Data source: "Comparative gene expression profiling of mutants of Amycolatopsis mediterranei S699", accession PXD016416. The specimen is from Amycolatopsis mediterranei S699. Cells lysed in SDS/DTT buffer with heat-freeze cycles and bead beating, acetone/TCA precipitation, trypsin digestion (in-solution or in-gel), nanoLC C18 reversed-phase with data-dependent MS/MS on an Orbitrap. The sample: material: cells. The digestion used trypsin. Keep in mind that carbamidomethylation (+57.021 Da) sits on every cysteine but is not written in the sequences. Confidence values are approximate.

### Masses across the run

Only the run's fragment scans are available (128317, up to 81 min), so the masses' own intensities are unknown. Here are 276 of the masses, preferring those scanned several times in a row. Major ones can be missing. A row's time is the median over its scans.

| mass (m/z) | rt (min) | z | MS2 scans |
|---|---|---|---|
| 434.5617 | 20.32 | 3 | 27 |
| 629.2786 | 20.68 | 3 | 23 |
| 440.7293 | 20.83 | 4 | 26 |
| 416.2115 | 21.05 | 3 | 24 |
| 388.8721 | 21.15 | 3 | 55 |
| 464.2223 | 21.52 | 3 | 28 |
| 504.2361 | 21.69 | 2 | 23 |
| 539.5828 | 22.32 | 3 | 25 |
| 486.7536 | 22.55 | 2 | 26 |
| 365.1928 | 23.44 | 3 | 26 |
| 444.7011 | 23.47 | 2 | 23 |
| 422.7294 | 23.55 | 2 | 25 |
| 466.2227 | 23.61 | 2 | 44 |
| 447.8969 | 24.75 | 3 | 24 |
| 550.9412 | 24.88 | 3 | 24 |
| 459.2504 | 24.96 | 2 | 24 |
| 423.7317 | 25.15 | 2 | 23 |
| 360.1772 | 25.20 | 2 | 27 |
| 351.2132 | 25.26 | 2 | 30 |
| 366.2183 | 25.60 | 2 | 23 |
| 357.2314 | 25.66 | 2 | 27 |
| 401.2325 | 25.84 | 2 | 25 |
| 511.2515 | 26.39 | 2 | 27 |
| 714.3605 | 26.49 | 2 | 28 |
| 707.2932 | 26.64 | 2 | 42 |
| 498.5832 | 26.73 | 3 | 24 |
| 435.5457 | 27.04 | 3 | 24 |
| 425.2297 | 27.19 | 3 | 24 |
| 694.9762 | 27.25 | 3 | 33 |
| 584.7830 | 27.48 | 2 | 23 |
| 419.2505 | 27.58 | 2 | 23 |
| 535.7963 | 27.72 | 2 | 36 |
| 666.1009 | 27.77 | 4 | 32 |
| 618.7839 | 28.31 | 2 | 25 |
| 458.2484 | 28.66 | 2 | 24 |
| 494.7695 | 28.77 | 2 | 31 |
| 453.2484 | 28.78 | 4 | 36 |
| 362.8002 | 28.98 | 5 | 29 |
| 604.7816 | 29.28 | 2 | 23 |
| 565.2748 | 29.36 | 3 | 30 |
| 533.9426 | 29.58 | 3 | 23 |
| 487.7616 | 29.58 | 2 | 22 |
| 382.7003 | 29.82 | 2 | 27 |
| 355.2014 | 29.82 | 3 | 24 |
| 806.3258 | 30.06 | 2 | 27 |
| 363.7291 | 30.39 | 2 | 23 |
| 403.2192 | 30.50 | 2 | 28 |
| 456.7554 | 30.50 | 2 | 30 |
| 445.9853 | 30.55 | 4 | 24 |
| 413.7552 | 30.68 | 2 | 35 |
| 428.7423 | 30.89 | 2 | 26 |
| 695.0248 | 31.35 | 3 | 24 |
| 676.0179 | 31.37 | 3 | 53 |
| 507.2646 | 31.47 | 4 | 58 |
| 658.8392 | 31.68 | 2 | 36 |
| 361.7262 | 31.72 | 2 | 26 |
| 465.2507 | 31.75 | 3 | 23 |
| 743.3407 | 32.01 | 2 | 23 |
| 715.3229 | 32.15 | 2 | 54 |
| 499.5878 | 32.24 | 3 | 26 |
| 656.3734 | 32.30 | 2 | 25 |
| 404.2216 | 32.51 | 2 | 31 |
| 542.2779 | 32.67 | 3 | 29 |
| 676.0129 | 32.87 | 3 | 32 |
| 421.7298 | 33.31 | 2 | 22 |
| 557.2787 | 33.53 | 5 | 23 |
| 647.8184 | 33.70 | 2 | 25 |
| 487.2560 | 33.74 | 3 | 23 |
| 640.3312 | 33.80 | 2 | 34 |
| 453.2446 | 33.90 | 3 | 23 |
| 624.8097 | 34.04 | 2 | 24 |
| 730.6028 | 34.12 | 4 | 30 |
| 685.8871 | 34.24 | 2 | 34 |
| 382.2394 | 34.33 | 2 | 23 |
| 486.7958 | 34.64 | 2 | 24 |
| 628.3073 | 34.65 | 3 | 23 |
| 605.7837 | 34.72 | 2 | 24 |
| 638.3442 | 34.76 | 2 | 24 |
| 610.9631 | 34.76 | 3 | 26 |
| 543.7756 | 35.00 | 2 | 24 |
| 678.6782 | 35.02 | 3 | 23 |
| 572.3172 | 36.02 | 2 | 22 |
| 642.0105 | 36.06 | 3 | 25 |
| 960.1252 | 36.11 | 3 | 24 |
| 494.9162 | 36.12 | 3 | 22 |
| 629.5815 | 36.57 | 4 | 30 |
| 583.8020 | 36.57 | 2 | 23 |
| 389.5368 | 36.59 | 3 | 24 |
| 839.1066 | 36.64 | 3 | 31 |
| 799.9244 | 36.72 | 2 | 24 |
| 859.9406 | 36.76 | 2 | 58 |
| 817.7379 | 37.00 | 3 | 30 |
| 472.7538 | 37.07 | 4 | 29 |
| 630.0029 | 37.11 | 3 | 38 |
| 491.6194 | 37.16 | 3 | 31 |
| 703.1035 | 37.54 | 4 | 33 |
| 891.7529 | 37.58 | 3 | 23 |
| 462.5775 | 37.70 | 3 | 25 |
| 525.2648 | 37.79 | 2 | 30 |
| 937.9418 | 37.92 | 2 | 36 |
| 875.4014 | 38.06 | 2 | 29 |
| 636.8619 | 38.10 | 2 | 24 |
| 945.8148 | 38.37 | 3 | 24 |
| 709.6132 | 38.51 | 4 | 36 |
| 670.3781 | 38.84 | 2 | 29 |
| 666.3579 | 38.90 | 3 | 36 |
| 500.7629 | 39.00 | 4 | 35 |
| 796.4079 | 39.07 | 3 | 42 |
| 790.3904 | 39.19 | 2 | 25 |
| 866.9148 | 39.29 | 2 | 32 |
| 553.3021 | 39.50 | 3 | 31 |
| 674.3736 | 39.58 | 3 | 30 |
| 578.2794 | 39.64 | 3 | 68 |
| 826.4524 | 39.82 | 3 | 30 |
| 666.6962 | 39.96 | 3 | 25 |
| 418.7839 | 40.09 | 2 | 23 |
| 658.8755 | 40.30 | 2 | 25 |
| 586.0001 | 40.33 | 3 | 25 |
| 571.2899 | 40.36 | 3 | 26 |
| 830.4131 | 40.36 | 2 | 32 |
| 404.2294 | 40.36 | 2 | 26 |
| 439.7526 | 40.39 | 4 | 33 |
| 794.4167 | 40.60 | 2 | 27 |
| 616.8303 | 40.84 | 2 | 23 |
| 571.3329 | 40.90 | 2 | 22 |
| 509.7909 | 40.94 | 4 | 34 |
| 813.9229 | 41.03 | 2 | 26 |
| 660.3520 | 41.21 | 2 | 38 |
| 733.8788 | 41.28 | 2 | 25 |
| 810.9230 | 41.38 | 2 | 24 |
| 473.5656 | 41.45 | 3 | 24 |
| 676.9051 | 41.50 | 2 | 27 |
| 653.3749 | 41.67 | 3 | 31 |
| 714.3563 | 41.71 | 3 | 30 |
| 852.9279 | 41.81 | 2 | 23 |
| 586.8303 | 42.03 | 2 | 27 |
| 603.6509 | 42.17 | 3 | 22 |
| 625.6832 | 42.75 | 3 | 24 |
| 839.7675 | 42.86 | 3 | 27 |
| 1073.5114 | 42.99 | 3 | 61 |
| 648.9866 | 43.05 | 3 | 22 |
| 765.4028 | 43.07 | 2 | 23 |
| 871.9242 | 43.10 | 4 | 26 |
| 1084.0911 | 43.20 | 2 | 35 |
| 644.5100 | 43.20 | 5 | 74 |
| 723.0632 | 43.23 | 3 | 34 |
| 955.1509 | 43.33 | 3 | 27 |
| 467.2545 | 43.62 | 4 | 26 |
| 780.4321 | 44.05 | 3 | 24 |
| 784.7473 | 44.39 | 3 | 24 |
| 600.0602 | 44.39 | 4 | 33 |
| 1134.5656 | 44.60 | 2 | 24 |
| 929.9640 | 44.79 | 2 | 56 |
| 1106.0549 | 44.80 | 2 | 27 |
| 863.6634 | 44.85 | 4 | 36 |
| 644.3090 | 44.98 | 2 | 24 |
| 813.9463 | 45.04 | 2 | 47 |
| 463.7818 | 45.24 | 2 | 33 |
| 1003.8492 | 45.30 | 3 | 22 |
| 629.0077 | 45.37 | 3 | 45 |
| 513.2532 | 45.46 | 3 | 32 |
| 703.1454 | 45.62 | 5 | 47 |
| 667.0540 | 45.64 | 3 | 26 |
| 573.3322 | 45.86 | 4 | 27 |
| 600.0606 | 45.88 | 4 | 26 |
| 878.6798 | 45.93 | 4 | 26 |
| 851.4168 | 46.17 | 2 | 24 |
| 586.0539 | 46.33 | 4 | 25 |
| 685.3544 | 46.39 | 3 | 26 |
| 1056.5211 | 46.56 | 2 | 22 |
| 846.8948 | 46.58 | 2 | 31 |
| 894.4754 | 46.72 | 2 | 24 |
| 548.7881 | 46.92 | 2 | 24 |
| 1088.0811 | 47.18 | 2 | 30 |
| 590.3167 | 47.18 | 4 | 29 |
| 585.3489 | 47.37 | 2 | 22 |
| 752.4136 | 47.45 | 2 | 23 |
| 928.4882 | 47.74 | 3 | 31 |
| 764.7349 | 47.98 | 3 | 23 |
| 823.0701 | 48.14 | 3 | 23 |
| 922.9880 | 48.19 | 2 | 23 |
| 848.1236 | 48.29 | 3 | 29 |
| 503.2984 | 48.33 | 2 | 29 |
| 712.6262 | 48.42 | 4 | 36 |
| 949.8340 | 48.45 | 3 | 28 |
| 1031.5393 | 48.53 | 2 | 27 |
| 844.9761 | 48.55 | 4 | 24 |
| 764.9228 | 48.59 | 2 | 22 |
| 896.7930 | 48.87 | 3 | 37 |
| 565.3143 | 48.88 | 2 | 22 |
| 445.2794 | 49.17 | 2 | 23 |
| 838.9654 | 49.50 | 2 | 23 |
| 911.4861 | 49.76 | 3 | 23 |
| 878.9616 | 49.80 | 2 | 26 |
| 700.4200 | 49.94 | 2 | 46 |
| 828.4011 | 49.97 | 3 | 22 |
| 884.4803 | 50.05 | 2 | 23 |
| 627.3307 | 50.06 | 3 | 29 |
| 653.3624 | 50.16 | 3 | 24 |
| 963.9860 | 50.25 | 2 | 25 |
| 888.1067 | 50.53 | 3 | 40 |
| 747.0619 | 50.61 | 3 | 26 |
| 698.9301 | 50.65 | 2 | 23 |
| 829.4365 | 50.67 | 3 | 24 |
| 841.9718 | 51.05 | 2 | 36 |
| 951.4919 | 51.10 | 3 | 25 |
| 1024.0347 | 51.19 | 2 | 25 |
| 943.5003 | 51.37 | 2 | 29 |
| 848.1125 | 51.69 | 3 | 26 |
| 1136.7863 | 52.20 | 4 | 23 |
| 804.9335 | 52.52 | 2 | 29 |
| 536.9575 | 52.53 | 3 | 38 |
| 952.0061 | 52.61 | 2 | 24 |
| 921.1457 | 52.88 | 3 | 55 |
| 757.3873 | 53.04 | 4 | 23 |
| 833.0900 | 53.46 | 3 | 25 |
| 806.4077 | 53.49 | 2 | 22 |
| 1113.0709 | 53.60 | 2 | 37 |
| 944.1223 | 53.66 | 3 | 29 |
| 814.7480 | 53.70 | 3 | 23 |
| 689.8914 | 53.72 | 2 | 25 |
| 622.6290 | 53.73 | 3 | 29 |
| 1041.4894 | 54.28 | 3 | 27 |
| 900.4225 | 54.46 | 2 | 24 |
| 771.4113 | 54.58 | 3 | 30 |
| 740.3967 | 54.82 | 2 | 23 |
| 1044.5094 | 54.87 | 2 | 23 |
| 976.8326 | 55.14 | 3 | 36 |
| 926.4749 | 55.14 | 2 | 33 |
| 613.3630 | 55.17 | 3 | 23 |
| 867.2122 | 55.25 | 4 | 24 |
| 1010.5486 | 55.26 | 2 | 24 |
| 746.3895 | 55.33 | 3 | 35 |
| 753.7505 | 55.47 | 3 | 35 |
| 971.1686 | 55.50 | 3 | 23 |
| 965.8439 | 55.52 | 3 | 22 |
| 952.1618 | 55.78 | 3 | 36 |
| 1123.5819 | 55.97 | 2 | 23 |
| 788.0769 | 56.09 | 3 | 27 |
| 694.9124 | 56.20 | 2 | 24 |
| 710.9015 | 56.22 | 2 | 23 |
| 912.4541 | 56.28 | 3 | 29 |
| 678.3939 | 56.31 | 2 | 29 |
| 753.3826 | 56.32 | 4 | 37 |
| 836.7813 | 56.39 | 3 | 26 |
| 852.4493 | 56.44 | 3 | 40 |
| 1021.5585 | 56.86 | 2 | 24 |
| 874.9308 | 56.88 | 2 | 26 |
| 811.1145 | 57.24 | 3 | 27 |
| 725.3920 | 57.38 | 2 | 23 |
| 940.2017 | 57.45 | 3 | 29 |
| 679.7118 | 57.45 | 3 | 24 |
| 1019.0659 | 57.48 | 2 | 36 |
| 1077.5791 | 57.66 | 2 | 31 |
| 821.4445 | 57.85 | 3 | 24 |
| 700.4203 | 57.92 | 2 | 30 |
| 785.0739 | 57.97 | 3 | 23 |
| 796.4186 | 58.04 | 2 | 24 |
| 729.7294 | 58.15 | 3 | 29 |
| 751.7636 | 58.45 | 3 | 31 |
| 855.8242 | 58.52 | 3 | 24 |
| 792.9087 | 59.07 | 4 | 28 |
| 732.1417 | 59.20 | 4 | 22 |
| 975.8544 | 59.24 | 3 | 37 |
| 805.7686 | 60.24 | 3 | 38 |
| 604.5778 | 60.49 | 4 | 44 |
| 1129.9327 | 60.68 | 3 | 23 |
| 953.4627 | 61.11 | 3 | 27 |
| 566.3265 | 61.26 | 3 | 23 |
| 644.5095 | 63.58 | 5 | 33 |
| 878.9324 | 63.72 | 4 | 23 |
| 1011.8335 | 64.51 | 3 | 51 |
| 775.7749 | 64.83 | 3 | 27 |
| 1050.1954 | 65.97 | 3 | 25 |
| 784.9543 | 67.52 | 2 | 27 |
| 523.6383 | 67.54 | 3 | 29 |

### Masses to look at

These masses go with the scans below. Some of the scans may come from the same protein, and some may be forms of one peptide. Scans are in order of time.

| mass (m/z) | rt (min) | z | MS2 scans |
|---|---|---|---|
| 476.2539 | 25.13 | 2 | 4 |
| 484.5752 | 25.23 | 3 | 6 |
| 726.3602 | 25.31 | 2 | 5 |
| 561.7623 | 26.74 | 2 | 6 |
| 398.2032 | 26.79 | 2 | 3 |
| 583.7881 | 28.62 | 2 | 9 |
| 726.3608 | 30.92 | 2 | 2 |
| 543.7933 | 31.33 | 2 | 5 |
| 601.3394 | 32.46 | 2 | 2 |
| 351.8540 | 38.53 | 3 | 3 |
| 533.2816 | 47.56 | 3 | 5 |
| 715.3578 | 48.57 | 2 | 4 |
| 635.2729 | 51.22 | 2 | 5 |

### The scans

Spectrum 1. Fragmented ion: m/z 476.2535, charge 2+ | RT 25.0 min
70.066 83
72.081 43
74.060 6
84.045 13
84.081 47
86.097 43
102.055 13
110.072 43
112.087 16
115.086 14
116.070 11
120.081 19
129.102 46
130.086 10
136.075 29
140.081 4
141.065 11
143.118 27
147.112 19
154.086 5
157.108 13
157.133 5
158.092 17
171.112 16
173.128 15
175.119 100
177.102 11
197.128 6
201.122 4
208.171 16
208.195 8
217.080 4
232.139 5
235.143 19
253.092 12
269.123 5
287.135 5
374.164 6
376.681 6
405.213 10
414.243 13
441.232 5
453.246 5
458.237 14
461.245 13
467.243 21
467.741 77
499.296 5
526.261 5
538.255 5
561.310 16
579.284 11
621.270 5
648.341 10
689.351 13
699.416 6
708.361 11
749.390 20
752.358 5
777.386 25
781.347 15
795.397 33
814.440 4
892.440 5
Assignments: y1 (175.12), y4 (538.26), y6 (708.36), y7 (795.40), b4 (414.24), b5 (561.31), b6 (648.34), b7 (777.39), y1-H2O (157.11), y1-NH3 (158.09), y2-NH3 (287.14), y3-NH3 (374.16), a7 (749.39), prec-H2O++ (467.24), prec-NH3++ (467.74), int(SAVF) (405.21), imm(V) (72.08), imm(E-H2O) (84.05), imm(E) (102.06), imm(R-NH3) (112.09), imm(F) (120.08)
Call: RSAVFSER (99%)
Protein: DNA repair ATPase (RAM_12125, A0A9R0NUP5)

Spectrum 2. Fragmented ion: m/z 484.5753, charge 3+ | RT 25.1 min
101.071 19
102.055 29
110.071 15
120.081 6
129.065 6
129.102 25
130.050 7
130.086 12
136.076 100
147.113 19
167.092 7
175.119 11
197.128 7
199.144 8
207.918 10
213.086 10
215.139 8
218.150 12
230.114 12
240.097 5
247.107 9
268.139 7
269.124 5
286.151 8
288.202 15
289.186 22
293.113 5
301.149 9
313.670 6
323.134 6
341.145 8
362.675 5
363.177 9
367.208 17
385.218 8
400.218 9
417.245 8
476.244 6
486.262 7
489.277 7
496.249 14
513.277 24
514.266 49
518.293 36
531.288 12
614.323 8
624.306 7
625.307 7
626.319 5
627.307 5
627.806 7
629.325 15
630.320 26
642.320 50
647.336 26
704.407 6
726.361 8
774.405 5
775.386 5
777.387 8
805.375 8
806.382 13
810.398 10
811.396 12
Assignments: y1 (147.11), y2 (218.15), y3 (289.19), y4 (417.25), y5 (518.29), y6 (647.34), y7 (810.40), b2 (286.15), b3 (385.22), b4 (514.27), b5 (642.32), b6 (805.38), y1-H2O (129.10), y1-NH3 (130.09), y4-NH3 (400.22), y6-H2O (629.33), b2-H2O (268.14), b2-NH3 (269.12), b3-H2O (367.21), b4-H2O (496.25), b5-H2O (624.31), a1 (102.06), a5 (614.32), a6 (777.39), prec++ (726.36), int(TQ) (230.11), int(YE) (293.11), int(TQA) (301.15), int(RVEQ) (513.28), imm(Q) (101.07), imm(Y) (136.08)
Call: ERVEQYETQAAK (99%)
Protein: DNA repair ATPase (RAM_12125, A0A9R0NUP5)

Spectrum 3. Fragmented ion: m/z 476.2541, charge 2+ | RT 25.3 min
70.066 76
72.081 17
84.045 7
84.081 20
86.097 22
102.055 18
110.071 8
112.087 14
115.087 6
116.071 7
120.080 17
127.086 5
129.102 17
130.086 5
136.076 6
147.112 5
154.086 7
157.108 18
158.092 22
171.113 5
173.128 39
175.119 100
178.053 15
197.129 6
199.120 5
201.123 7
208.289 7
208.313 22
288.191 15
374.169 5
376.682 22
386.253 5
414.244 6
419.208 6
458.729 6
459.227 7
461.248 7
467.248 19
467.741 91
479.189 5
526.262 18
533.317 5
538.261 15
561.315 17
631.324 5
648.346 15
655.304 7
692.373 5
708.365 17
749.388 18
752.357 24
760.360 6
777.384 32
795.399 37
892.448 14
Same precursor as scan 1 and at about the same time. Recurring here: scan 1's b4, b5, b6, b7, y1, y4, y6 and y7.
Assignments: y1 (175.12), y4 (538.26), y6 (708.37), y7 (795.40), b4 (414.24), b5 (561.32), b6 (648.35), b7 (777.38), y1-H2O (157.11), y1-NH3 (158.09), y3-NH3 (374.17), b6-NH3 (631.32), b7-NH3 (760.36), a4 (386.25), a5 (533.32), a7 (749.39), prec-H2O++ (467.25), prec-NH3++ (467.74), int(AV) (171.11), imm(V) (72.08), imm(E-H2O) (84.05), imm(E) (102.06), imm(R-NH3) (112.09), imm(F) (120.08)
Call: RSAVFSER (99%)
Protein: DNA repair ATPase (RAM_12125, A0A9R0NUP5)

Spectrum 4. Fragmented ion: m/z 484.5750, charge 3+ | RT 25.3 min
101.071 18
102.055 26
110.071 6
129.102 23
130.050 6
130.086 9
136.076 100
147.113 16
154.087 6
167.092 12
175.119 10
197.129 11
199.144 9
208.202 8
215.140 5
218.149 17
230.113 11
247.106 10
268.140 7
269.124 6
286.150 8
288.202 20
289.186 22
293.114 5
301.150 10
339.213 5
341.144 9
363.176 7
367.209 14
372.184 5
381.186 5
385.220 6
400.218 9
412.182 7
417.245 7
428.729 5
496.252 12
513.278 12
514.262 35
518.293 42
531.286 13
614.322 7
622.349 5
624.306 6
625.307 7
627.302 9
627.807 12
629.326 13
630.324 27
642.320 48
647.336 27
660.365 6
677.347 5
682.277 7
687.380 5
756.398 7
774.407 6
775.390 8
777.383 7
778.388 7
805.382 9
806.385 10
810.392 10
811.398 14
Same precursor as scan 2 and at about the same time. The peaks in common include scan 2's b6, y1, y2, y3, y4, y5, y6 and y7.
Assignments: y1 (147.11), y2 (218.15), y3 (289.19), y4 (417.25), y5 (518.29), y6 (647.34), y7 (810.39), b2 (286.15), b3 (385.22), b4 (514.26), b5 (642.32), b6 (805.38), y1-H2O (129.10), y1-NH3 (130.09), y4-NH3 (400.22), y6-H2O (629.33), b2-H2O (268.14), b2-NH3 (269.12), b3-H2O (367.21), b4-H2O (496.25), b5-H2O (624.31), a1 (102.06), a5 (614.32), a6 (777.38), int(TQ) (230.11), int(YE) (293.11), int(TQA) (301.15), int(RVEQ) (513.28), imm(Q) (101.07), imm(Y) (136.08)
Call: ERVEQYETQAAK (99%)
Protein: DNA repair ATPase (RAM_12125, A0A9R0NUP5)

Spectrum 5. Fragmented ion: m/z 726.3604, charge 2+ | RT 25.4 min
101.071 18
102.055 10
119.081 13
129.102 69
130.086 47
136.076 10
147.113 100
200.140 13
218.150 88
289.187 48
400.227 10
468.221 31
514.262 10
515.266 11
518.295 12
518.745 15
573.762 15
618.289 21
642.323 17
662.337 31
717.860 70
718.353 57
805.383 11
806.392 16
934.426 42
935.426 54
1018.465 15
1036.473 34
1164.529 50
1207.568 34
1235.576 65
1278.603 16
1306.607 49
The same neutral mass as scan 2, in a different charge state and at about the same time. The peaks in common include scan 2's b4, b5, b6, y1, y2, y3 and y5.
Assignments: y1 (147.11), y2 (218.15), y3 (289.19), y5 (518.30), b4 (514.26), b5 (642.32), b6 (805.38), b7 (934.43), y1-H2O (129.10), y1-NH3 (130.09), y2-H2O (200.14), b9-NH3++ (573.76), a1 (102.06), imm(Q) (101.07), imm(Y) (136.08)
Call: ERVEQYETQAAK (99%)
Protein: DNA repair ATPase (RAM_12125, A0A9R0NUP5)

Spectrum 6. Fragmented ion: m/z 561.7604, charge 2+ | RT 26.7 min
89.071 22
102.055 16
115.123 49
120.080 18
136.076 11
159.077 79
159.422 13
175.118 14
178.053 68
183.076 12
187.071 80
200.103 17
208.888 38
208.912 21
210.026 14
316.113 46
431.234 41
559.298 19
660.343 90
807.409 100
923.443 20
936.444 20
Assignments: y1 (175.12), y4 (431.23), y5 (559.30), y6 (660.34), y7 (807.41), y8 (936.44), b2 (187.07), b3 (316.11), a2 (159.08), imm(E) (102.06), imm(F) (120.08)
Call: DAEFTQNAAR (99%)
Protein: DNA repair ATPase (RAM_12125, A0A9R0NUP5)

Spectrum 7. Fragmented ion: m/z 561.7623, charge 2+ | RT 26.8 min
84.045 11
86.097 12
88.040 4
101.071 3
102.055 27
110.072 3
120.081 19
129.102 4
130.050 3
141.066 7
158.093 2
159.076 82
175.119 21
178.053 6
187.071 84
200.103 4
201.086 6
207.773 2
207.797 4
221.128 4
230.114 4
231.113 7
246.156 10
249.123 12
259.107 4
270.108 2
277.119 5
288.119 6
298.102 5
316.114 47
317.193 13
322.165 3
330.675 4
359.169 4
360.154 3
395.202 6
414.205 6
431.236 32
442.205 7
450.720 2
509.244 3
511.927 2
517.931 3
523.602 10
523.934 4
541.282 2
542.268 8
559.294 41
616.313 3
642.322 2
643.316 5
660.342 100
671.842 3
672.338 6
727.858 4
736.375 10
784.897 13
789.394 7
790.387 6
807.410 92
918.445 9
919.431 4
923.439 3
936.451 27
The same precursor as scan 6 and at about the same time. The peaks in common include that scan's b2, b3, y1, y4, y5, y6, y7 and y8.
Assignments: y1 (175.12), y2 (246.16), y3 (317.19), y4 (431.24), y5 (559.29), y6 (660.34), y6++ (330.68), y7 (807.41), y8 (936.45), b2 (187.07), b3 (316.11), y1-NH3 (158.09), y4-NH3 (414.21), y5-NH3 (542.27), y6-NH3 (643.32), y6-NH3++ (322.17), y7-H2O (789.39), y7-NH3 (790.39), y7-H2O++ (395.20), y8-H2O (918.45), y8-NH3 (919.43), b3-H2O (298.10), a1 (88.04), a2 (159.08), a3 (288.12), int(AE) (201.09), int(FT-CO) (221.13), int(TQ) (230.11), int(FT-H2O) (231.11), int(FT) (249.12), int(EF-H2O) (259.11), int(EF) (277.12), imm(E-H2O) (84.05), imm(Q) (101.07), imm(E) (102.06), imm(F) (120.08)
Call: DAEFTQNAAR (99%)
Protein: DNA repair ATPase (RAM_12125, A0A9R0NUP5)

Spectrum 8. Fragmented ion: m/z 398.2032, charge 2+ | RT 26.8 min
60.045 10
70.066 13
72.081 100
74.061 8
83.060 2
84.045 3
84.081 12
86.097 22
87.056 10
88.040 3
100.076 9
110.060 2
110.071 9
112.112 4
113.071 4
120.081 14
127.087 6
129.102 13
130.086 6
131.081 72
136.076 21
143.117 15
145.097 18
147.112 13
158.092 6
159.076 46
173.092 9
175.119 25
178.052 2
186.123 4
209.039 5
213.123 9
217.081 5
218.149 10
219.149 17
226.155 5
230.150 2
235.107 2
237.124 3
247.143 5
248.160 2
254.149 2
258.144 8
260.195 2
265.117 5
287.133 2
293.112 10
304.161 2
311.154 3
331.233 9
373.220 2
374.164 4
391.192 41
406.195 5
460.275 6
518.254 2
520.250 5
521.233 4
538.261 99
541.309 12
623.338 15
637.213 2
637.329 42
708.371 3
Against scan 1, the neutral mass is about 156.10 Da lighter. Shared peaks include scan 1's y1, y4 and y6. Moved by the same mass: that scan's b4 to 258.14 (b3 here).
Assignments: y1 (175.12), y2 (304.16), y3 (391.19), y4 (538.26), y5 (637.33), y6 (708.37), b2 (159.08), b3 (258.14), y1-NH3 (158.09), y2-NH3 (287.13), y3-NH3 (374.16), y4-H2O (520.25), y4-NH3 (521.23), a1 (60.05), a2 (131.08), a3 (230.15), int(SE) (217.08), int(VF-CO) (219.15), int(FS) (235.11), int(VF) (247.14), imm(V) (72.08), imm(E-H2O) (84.05), imm(F) (120.08)
Call: SAVFSER (99%)
Protein: DNA repair ATPase (RAM_12125, A0A9R0NUP5)

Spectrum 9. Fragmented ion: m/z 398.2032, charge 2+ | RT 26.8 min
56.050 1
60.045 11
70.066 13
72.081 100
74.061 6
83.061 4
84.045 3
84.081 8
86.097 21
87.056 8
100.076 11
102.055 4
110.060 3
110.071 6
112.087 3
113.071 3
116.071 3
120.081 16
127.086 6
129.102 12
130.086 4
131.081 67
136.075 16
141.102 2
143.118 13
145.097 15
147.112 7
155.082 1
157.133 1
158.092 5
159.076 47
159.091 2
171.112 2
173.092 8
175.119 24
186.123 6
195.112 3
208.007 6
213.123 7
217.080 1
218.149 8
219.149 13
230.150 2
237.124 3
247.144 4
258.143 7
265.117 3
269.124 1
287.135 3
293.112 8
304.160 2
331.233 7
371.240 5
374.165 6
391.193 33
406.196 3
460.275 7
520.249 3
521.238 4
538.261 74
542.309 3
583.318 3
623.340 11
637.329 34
Same precursor as scan 8 and at about the same time. Recurring here: scan 8's b2, b3, y1, y2, y3, y4 and y5.
Assignments: y1 (175.12), y2 (304.16), y3 (391.19), y4 (538.26), y5 (637.33), b2 (159.08), b3 (258.14), y1-NH3 (158.09), y2-NH3 (287.14), y3-NH3 (374.17), y4-H2O (520.25), y4-NH3 (521.24), a1 (60.05), a2 (131.08), a3 (230.15), int(AV-CO) (143.12), int(AV) (171.11), int(SE) (217.08), int(VF-CO) (219.15), int(VF) (247.14), imm(V) (72.08), imm(E-H2O) (84.05), imm(E) (102.06), imm(R-NH3) (112.09), imm(F) (120.08)
Call: SAVFSER (99%)
Protein: DNA repair ATPase (RAM_12125, A0A9R0NUP5)

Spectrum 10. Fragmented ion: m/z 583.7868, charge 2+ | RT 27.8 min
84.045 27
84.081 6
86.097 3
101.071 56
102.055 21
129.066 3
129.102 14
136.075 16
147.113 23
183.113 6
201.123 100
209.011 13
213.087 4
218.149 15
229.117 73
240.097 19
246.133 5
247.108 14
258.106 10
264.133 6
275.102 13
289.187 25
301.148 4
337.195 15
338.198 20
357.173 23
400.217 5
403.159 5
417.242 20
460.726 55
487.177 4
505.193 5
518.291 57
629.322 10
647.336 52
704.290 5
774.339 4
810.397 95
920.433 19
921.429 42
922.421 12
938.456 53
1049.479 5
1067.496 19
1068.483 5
Against scan 4, this peptide measures about 285.14 Da lighter. The peaks in common include that scan's y1, y2, y3, y4, y5, y6 and y7. Moved by the same mass: scan 4's b4 to 229.12 (b2 here), b5 to 357.17 (b3 here).
Assignments: y1 (147.11), y2 (218.15), y3 (289.19), y4 (417.24), y5 (518.29), y6 (647.34), y7 (810.40), y8 (938.46), y9 (1067.50), b2 (229.12), b3 (357.17), y1-H2O (129.10), y4-NH3 (400.22), y6-H2O (629.32), y8-NH3 (921.43), y8-H2O++ (460.73), y9-H2O (1049.48), a2 (201.12), int(EQ-H2O) (240.10), int(EQ) (258.11), int(TQA) (301.15), imm(E-H2O) (84.05), imm(K-NH3) (84.08), imm(Q) (101.07), imm(E) (102.06), imm(Y) (136.08)
Call: VEQYETQAAK (99%)
Protein: DNA repair ATPase (RAM_12125, A0A9R0NUP5)

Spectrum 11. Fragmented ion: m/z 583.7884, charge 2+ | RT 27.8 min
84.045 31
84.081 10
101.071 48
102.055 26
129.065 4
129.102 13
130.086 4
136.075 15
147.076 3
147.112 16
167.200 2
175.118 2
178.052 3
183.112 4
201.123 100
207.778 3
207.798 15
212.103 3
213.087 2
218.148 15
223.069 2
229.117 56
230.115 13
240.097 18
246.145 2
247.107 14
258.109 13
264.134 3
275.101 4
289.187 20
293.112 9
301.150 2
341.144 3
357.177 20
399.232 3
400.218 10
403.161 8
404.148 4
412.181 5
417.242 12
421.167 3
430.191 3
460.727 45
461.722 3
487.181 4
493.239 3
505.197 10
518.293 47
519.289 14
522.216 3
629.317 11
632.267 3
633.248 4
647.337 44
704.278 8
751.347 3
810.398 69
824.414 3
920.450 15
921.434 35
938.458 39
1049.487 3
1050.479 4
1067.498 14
The same precursor as scan 10 and at about the same time. Shared peaks include that scan's y2, y3, y4, y5, y6, y7, y8 and y9.
Assignments: y1 (147.11), y2 (218.15), y3 (289.19), y4 (417.24), y5 (518.29), y6 (647.34), y7 (810.40), y8 (938.46), y9 (1067.50), b2 (229.12), b3 (357.18), y1-H2O (129.10), y1-NH3 (130.09), y4-H2O (399.23), y4-NH3 (400.22), y6-H2O (629.32), y8-H2O (920.45), y8-NH3 (921.43), y8-H2O++ (460.73), y9-H2O (1049.49), y9-NH3 (1050.48), a2 (201.12), int(TQ-H2O) (212.10), int(TQ) (230.12), int(EQ-H2O) (240.10), int(EQ) (258.11), int(YE-H2O) (275.10), int(YE) (293.11), int(TQA) (301.15), int(EQY-H2O) (403.16), int(EQY) (421.17), int(ETQA) (430.19), int(QYET) (522.22), imm(E-H2O) (84.05), imm(K-NH3) (84.08), imm(Q) (101.07), imm(E) (102.06), imm(Y) (136.08)
Call: VEQYETQAAK (99%)
Protein: DNA repair ATPase (RAM_12125, A0A9R0NUP5)

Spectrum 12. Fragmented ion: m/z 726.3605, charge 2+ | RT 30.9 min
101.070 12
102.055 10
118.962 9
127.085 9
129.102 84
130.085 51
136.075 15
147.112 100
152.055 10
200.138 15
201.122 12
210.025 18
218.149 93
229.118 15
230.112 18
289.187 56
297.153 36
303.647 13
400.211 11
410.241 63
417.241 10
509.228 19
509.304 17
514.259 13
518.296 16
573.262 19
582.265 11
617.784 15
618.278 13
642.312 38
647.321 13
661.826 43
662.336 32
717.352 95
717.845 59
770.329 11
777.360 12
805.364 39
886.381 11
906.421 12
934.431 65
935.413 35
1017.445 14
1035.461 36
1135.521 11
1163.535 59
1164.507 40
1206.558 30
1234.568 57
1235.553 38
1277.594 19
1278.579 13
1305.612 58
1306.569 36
The same precursor as scan 5, but 6 min later. The peaks in common include scan 5's b4, b5, b7, y1, y2, y3 and y5.
Assignments: y1 (147.11), y2 (218.15), y3 (289.19), y4 (417.24), y5 (518.30), y11++ (661.83), b4 (514.26), b5 (642.31), b7 (934.43), b8 (1035.46), b9 (1163.54), b9++ (582.27), b10 (1234.57), b10++ (617.78), b11 (1305.61), y1-H2O (129.10), y1-NH3 (130.09), y2-H2O (200.14), y2-NH3 (201.12), b8-H2O (1017.45), b8-H2O++ (509.23), b9-H2O++ (573.26), a1 (102.06), prec-H2O++ (717.35), prec-NH3++ (717.85), int(VE) (229.12), int(TQ) (230.11), imm(Q) (101.07), imm(Y) (136.08)
Call: ERVEQYETQAAK (99%)
Protein: DNA repair ATPase (RAM_12125, A0A9R0NUP5)

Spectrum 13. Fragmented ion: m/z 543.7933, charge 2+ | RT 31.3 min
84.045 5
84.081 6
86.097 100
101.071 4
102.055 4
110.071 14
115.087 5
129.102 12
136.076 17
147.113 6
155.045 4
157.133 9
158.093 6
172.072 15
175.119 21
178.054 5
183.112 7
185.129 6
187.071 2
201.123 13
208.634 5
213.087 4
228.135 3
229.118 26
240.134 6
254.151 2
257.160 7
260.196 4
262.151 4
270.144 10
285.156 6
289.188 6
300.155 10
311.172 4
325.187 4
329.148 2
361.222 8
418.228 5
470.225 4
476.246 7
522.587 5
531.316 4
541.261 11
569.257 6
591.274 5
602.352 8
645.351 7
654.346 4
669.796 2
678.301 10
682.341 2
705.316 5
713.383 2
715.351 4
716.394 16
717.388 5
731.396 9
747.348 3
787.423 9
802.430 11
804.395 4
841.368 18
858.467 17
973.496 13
Assignments: y1 (147.11), y3 (289.19), y4 (418.23), y5 (531.32), y6 (645.35), y7 (716.39), y8 (787.42), y9 (858.47), y10 (973.50), b2 (229.12), b3 (300.16), y1-H2O (129.10), y5-H2O++ (257.16), a2 (201.12), int(DA) (187.07), int(NL) (228.14), int(DAAA) (329.15), imm(E-H2O) (84.05), imm(K-NH3) (84.08), imm(L/I) (86.10), imm(E) (102.06)
Call: IDAAANLEAAK (99%)
Protein: DNA repair ATPase (RAM_12125, A0A9R0NUP5)

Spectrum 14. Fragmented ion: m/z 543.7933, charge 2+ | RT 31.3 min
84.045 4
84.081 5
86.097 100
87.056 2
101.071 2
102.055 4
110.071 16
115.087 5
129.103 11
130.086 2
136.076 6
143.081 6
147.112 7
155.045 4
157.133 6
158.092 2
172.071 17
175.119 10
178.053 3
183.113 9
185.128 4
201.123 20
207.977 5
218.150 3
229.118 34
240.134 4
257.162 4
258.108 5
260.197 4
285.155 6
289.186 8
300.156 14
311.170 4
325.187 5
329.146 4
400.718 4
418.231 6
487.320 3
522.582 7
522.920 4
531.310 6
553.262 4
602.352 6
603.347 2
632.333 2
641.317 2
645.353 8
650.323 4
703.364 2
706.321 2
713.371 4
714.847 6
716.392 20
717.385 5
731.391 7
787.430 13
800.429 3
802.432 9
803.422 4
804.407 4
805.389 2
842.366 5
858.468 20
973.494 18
Same precursor as scan 13 and at about the same time. The peaks in common include that scan's y3, y4, y5, y6, y7, y8, y9 and y10.
Assignments: y1 (147.11), y2 (218.15), y3 (289.19), y4 (418.23), y5 (531.31), y6 (645.35), y7 (716.39), y8 (787.43), y9 (858.47), y10 (973.49), b2 (229.12), b3 (300.16), y1-H2O (129.10), y1-NH3 (130.09), a2 (201.12), int(AA-CO) (115.09), int(AA) (143.08), int(DAA) (258.11), int(DAAA) (329.15), imm(E-H2O) (84.05), imm(K-NH3) (84.08), imm(L/I) (86.10), imm(N) (87.06), imm(E) (102.06)
Call: IDAAANLEAAK (99%)
Protein: DNA repair ATPase (RAM_12125, A0A9R0NUP5)

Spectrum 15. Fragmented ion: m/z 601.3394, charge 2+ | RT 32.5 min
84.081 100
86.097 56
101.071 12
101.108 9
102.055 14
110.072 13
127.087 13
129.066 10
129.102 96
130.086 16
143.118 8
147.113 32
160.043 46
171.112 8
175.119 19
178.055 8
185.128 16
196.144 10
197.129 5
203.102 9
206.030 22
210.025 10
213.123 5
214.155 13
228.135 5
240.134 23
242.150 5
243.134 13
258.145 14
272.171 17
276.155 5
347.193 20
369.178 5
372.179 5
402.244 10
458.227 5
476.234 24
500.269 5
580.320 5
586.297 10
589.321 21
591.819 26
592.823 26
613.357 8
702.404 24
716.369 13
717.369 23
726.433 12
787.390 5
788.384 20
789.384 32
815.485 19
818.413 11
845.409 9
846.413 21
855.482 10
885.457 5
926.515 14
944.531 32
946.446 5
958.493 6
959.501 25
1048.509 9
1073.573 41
Assignments: y1 (147.11), y2 (276.16), y3 (347.19), y4 (476.23), y5 (589.32), y6 (702.40), y7 (815.49), y8 (944.53), y9 (1073.57), b2 (258.15), b4 (500.27), b5 (613.36), b6 (726.43), b7 (855.48), b8 (926.52), y1-H2O (129.10), y1-NH3 (130.09), y4-H2O (458.23), b2-H2O (240.13), b3-H2O (369.18), a1 (101.11), prec-NH3++ (592.82), int(EEL) (372.18), imm(K-NH3) (84.08), imm(L/I) (86.10), imm(E) (102.06)
Call: KEELLIEAEK (99%)
Protein: DNA repair ATPase (RAM_12125, A0A9R0NUP5)

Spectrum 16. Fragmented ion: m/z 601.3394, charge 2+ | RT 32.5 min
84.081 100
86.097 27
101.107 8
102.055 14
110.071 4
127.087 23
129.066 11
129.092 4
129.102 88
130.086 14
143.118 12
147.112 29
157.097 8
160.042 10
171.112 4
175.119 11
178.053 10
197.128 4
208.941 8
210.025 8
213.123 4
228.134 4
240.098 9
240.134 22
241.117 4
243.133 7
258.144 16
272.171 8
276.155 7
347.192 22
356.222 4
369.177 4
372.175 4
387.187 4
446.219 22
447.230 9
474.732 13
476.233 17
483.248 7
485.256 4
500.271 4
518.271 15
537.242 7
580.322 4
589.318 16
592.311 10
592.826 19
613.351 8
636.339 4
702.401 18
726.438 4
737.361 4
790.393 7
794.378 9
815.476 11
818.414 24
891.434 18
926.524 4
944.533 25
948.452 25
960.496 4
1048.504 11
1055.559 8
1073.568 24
Same precursor as scan 15 and at about the same time. The peaks in common include that scan's y2, y3, y4, y5, y6, y7, y8 and y9.
Assignments: y1 (147.11), y2 (276.16), y3 (347.19), y4 (476.23), y5 (589.32), y6 (702.40), y7 (815.48), y8 (944.53), y9 (1073.57), b2 (258.14), b3 (387.19), b4 (500.27), b5 (613.35), b6 (726.44), b8 (926.52), b9 (1055.56), y1-H2O (129.10), y1-NH3 (130.09), b2-H2O (240.13), b2-NH3 (241.12), b3-H2O (369.18), b4-NH3 (483.25), a1 (101.11), prec-NH3++ (592.83), int(EEL) (372.18), int(EELL) (485.26), imm(K-NH3) (84.08), imm(L/I) (86.10), imm(E) (102.06)
Call: KEELLIEAEK (99%)
Protein: DNA repair ATPase (RAM_12125, A0A9R0NUP5)
Likely interfering peptide: VGVGPGSICTTR (2+), giving b2 (157.10), y1 (175.12), y4 (537.24), y6 (737.36), y7 (794.38), y8 (891.43), y9 (948.45)

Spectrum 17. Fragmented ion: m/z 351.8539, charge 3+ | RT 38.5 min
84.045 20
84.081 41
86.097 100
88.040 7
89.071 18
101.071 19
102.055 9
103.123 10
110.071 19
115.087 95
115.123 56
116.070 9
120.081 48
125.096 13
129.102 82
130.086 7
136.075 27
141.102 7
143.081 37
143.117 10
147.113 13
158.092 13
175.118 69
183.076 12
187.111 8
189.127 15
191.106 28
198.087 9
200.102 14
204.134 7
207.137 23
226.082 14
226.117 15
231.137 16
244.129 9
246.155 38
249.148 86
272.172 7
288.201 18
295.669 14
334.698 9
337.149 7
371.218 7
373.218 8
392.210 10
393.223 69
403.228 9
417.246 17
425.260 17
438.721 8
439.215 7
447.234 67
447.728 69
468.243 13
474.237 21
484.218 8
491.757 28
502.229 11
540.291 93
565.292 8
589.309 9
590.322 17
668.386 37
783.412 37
Assignments: y1 (175.12), y2 (246.16), y3 (393.22), y4 (540.29), y5 (668.39), y5++ (334.70), y6 (783.41), y6++ (392.21), y8++ (491.76), b2 (143.08), y1-NH3 (158.09), y7-H2O++ (447.23), y7-NH3++ (447.73), a2 (115.09), int(AQ) (200.10), int(DK) (244.13), imm(Q-NH3) (84.05), imm(K-NH3) (84.08), imm(D) (88.04), imm(Q) (101.07), imm(F) (120.08)
Call: AAQDKFFAR (99%)
Protein: DNA repair ATPase (RAM_12125, A0A9R0NUP5)

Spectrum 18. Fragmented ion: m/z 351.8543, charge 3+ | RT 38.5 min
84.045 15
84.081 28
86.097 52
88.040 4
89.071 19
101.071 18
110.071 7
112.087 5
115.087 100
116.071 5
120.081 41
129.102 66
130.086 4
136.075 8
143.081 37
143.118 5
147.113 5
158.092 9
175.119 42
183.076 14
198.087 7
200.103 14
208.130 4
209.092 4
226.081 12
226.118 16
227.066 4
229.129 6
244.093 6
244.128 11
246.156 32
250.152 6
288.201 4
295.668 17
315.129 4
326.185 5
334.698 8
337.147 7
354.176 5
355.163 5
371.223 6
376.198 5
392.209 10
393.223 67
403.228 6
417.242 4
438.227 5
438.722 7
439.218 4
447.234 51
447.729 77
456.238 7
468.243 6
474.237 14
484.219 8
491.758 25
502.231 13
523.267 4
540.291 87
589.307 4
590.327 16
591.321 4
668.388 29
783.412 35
The same precursor as scan 17 and at about the same time. The peaks in common include that scan's y2, y3, y4, y5, y5++, y6, y6++ and y8++.
Assignments: y1 (175.12), y2 (246.16), y3 (393.22), y4 (540.29), y5 (668.39), y5++ (334.70), y6 (783.41), y6++ (392.21), y7++ (456.24), y8++ (491.76), b2 (143.08), y1-NH3 (158.09), y2-NH3 (229.13), y3-NH3 (376.20), y4-NH3 (523.27), y5-NH3++ (326.19), y7-H2O++ (447.23), y7-NH3++ (447.73), a2 (115.09), int(AQ) (200.10), int(QD) (244.09), int(DK) (244.13), int(AQD) (315.13), imm(Q-NH3) (84.05), imm(K-NH3) (84.08), imm(D) (88.04), imm(Q) (101.07), imm(R-NH3) (112.09), imm(F) (120.08)
Call: AAQDKFFAR (99%)
Protein: DNA repair ATPase (RAM_12125, A0A9R0NUP5)

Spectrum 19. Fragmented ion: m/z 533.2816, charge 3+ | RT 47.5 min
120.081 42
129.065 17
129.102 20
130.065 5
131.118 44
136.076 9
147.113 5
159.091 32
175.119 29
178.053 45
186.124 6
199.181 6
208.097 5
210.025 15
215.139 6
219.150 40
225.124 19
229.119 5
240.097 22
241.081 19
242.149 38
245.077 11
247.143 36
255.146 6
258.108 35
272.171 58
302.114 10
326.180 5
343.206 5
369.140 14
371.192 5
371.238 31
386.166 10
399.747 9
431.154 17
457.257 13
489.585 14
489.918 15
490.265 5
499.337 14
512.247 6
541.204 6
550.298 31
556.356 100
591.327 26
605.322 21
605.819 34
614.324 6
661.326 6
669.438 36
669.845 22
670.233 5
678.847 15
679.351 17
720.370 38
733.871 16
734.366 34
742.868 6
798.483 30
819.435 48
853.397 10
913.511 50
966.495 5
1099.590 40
Assignments: y1 (175.12), y2 (272.17), y3 (371.24), y3++ (186.12), y4 (499.34), y5 (556.36), y6 (669.44), y7 (798.48), y7++ (399.75), y8 (913.51), y8++ (457.26), y9 (1099.59), y9++ (550.30), y10++ (614.32), y11++ (678.85), y12++ (742.87), b2 (242.15), b3 (371.19), y2-NH3 (255.15), y10-H2O++ (605.32), y10-NH3++ (605.82), y11-H2O++ (669.85), y12-H2O++ (733.87), y12-NH3++ (734.37), b2-NH3 (225.12), int(QE-H2O) (240.10), int(DE) (245.08), int(QE) (258.11), int(WD) (302.11), int(QEQ) (386.17), int(WDE) (431.15), imm(W) (159.09), y11++ 13C (679.35)
Call: IQEQWDEIGKVPR (99%)
Protein: DNA repair ATPase (RAM_12125, A0A9R0NUP5)

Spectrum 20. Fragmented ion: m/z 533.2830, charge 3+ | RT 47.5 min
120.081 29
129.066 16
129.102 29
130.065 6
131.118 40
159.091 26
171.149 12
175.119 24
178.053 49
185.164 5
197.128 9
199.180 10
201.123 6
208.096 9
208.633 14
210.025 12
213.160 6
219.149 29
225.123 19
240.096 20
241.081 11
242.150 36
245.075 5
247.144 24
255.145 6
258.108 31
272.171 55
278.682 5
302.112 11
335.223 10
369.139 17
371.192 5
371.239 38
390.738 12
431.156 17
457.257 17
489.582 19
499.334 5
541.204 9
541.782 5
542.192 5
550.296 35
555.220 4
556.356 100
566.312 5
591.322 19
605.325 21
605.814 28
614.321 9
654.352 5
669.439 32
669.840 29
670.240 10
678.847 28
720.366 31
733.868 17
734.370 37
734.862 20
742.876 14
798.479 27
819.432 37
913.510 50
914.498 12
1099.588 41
Same precursor as scan 19 and at about the same time. Recurring here: that scan's y7, y8, y8++, y9, y9++, y10++, y11++ and y12++.
Assignments: y1 (175.12), y2 (272.17), y3 (371.24), y4 (499.33), y5 (556.36), y5++ (278.68), y6 (669.44), y6++ (335.22), y7 (798.48), y8 (913.51), y8++ (457.26), y9 (1099.59), y9++ (550.30), y10++ (614.32), y11++ (678.85), y12++ (742.88), b2 (242.15), b3 (371.19), y2-NH3 (255.15), y7-H2O++ (390.74), y9-NH3++ (541.78), y10-H2O++ (605.33), y10-NH3++ (605.81), y11-H2O++ (669.84), y12-H2O++ (733.87), y12-NH3++ (734.37), b2-NH3 (225.12), int(VP) (197.13), int(QE-H2O) (240.10), int(DE) (245.08), int(QE) (258.11), int(WD) (302.11), int(WDE) (431.16), imm(W) (159.09)
Call: IQEQWDEIGKVPR (99%)
Protein: DNA repair ATPase (RAM_12125, A0A9R0NUP5)

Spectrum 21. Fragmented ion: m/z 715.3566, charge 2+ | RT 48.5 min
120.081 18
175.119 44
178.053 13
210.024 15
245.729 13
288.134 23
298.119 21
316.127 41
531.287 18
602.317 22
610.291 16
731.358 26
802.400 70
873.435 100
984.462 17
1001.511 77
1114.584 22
Assignments: y1 (175.12), y5 (531.29), y6 (602.32), y7 (731.36), y8 (802.40), y9 (873.44), y10 (1001.51), y11 (1114.58), b2 (316.13), y10-NH3 (984.46), b2-H2O (298.12), b5-H2O (610.29), a2 (288.13)
Call: EWLQAAEAAVADR (99%)
Protein: DNA repair ATPase (RAM_12125, A0A9R0NUP5)

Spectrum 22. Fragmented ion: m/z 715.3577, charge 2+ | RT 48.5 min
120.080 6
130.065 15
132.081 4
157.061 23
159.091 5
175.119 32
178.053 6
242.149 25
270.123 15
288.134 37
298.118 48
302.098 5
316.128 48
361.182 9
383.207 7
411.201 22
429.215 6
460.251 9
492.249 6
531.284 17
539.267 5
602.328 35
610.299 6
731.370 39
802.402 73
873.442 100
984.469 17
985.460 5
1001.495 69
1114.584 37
The same precursor as scan 21 and at about the same time. Shared peaks include that scan's y1, y5, y6, y7, y8, y9, y10 and y11.
Assignments: y1 (175.12), y3 (361.18), y4 (460.25), y5 (531.28), y6 (602.33), y7 (731.37), y8 (802.40), y9 (873.44), y10 (1001.50), y11 (1114.58), b2 (316.13), b3 (429.22), y10-NH3 (984.47), y10-H2O++ (492.25), b2-H2O (298.12), b3-H2O (411.20), b4-H2O (539.27), b5-H2O (610.30), a2 (288.13), int(LQ) (242.15), imm(W) (159.09)
Call: EWLQAAEAAVADR (99%)
Protein: DNA repair ATPase (RAM_12125, A0A9R0NUP5)

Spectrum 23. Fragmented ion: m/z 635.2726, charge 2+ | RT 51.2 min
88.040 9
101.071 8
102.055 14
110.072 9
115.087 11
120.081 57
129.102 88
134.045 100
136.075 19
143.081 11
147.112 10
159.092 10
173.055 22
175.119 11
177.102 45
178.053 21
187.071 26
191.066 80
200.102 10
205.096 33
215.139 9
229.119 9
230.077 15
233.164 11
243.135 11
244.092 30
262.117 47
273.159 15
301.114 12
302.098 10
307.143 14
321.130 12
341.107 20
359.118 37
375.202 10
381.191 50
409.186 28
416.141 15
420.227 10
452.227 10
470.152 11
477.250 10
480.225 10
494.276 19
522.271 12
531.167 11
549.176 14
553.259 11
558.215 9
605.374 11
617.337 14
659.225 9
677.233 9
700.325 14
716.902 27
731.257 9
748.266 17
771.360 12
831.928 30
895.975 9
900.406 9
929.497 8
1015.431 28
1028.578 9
Assignments: none
Call: none found

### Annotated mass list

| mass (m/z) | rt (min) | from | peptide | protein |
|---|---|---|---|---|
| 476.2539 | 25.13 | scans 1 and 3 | RSAVFSER | DNA repair ATPase (A0A9R0NUP5) |
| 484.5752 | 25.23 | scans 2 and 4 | ERVEQYETQAAK | DNA repair ATPase (A0A9R0NUP5) |
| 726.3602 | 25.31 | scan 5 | ERVEQYETQAAK | DNA repair ATPase (A0A9R0NUP5) |
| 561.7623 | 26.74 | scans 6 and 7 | DAEFTQNAAR | DNA repair ATPase (A0A9R0NUP5) |
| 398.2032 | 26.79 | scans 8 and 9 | SAVFSER | DNA repair ATPase (A0A9R0NUP5) |
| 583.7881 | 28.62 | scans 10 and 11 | VEQYETQAAK | DNA repair ATPase (A0A9R0NUP5) |
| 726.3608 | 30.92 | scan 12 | ERVEQYETQAAK | DNA repair ATPase (A0A9R0NUP5) |
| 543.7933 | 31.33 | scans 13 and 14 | IDAAANLEAAK | DNA repair ATPase (A0A9R0NUP5) |
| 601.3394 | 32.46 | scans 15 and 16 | KEELLIEAEK | DNA repair ATPase (A0A9R0NUP5) |
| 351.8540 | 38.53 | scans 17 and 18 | AAQDKFFAR | DNA repair ATPase (A0A9R0NUP5) |
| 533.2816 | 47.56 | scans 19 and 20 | IQEQWDEIGKVPR | DNA repair ATPase (A0A9R0NUP5) |
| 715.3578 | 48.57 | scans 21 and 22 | EWLQAAEAAVADR | DNA repair ATPase (A0A9R0NUP5) |
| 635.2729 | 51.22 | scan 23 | unknown | - |

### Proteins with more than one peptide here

- Scans 1, 2, 3, 4, 5, 6, 7, 8, 9, 10, 11, 12, 13, 14, 15, 16, 17, 18, 19, 20, 21 and 22: 10 peptides of DNA repair ATPase (RAM_12125, A0A9R0NUP5). These scans cover residues 286-333, 339-351, 392-403 and 425-437 of its 437 residues.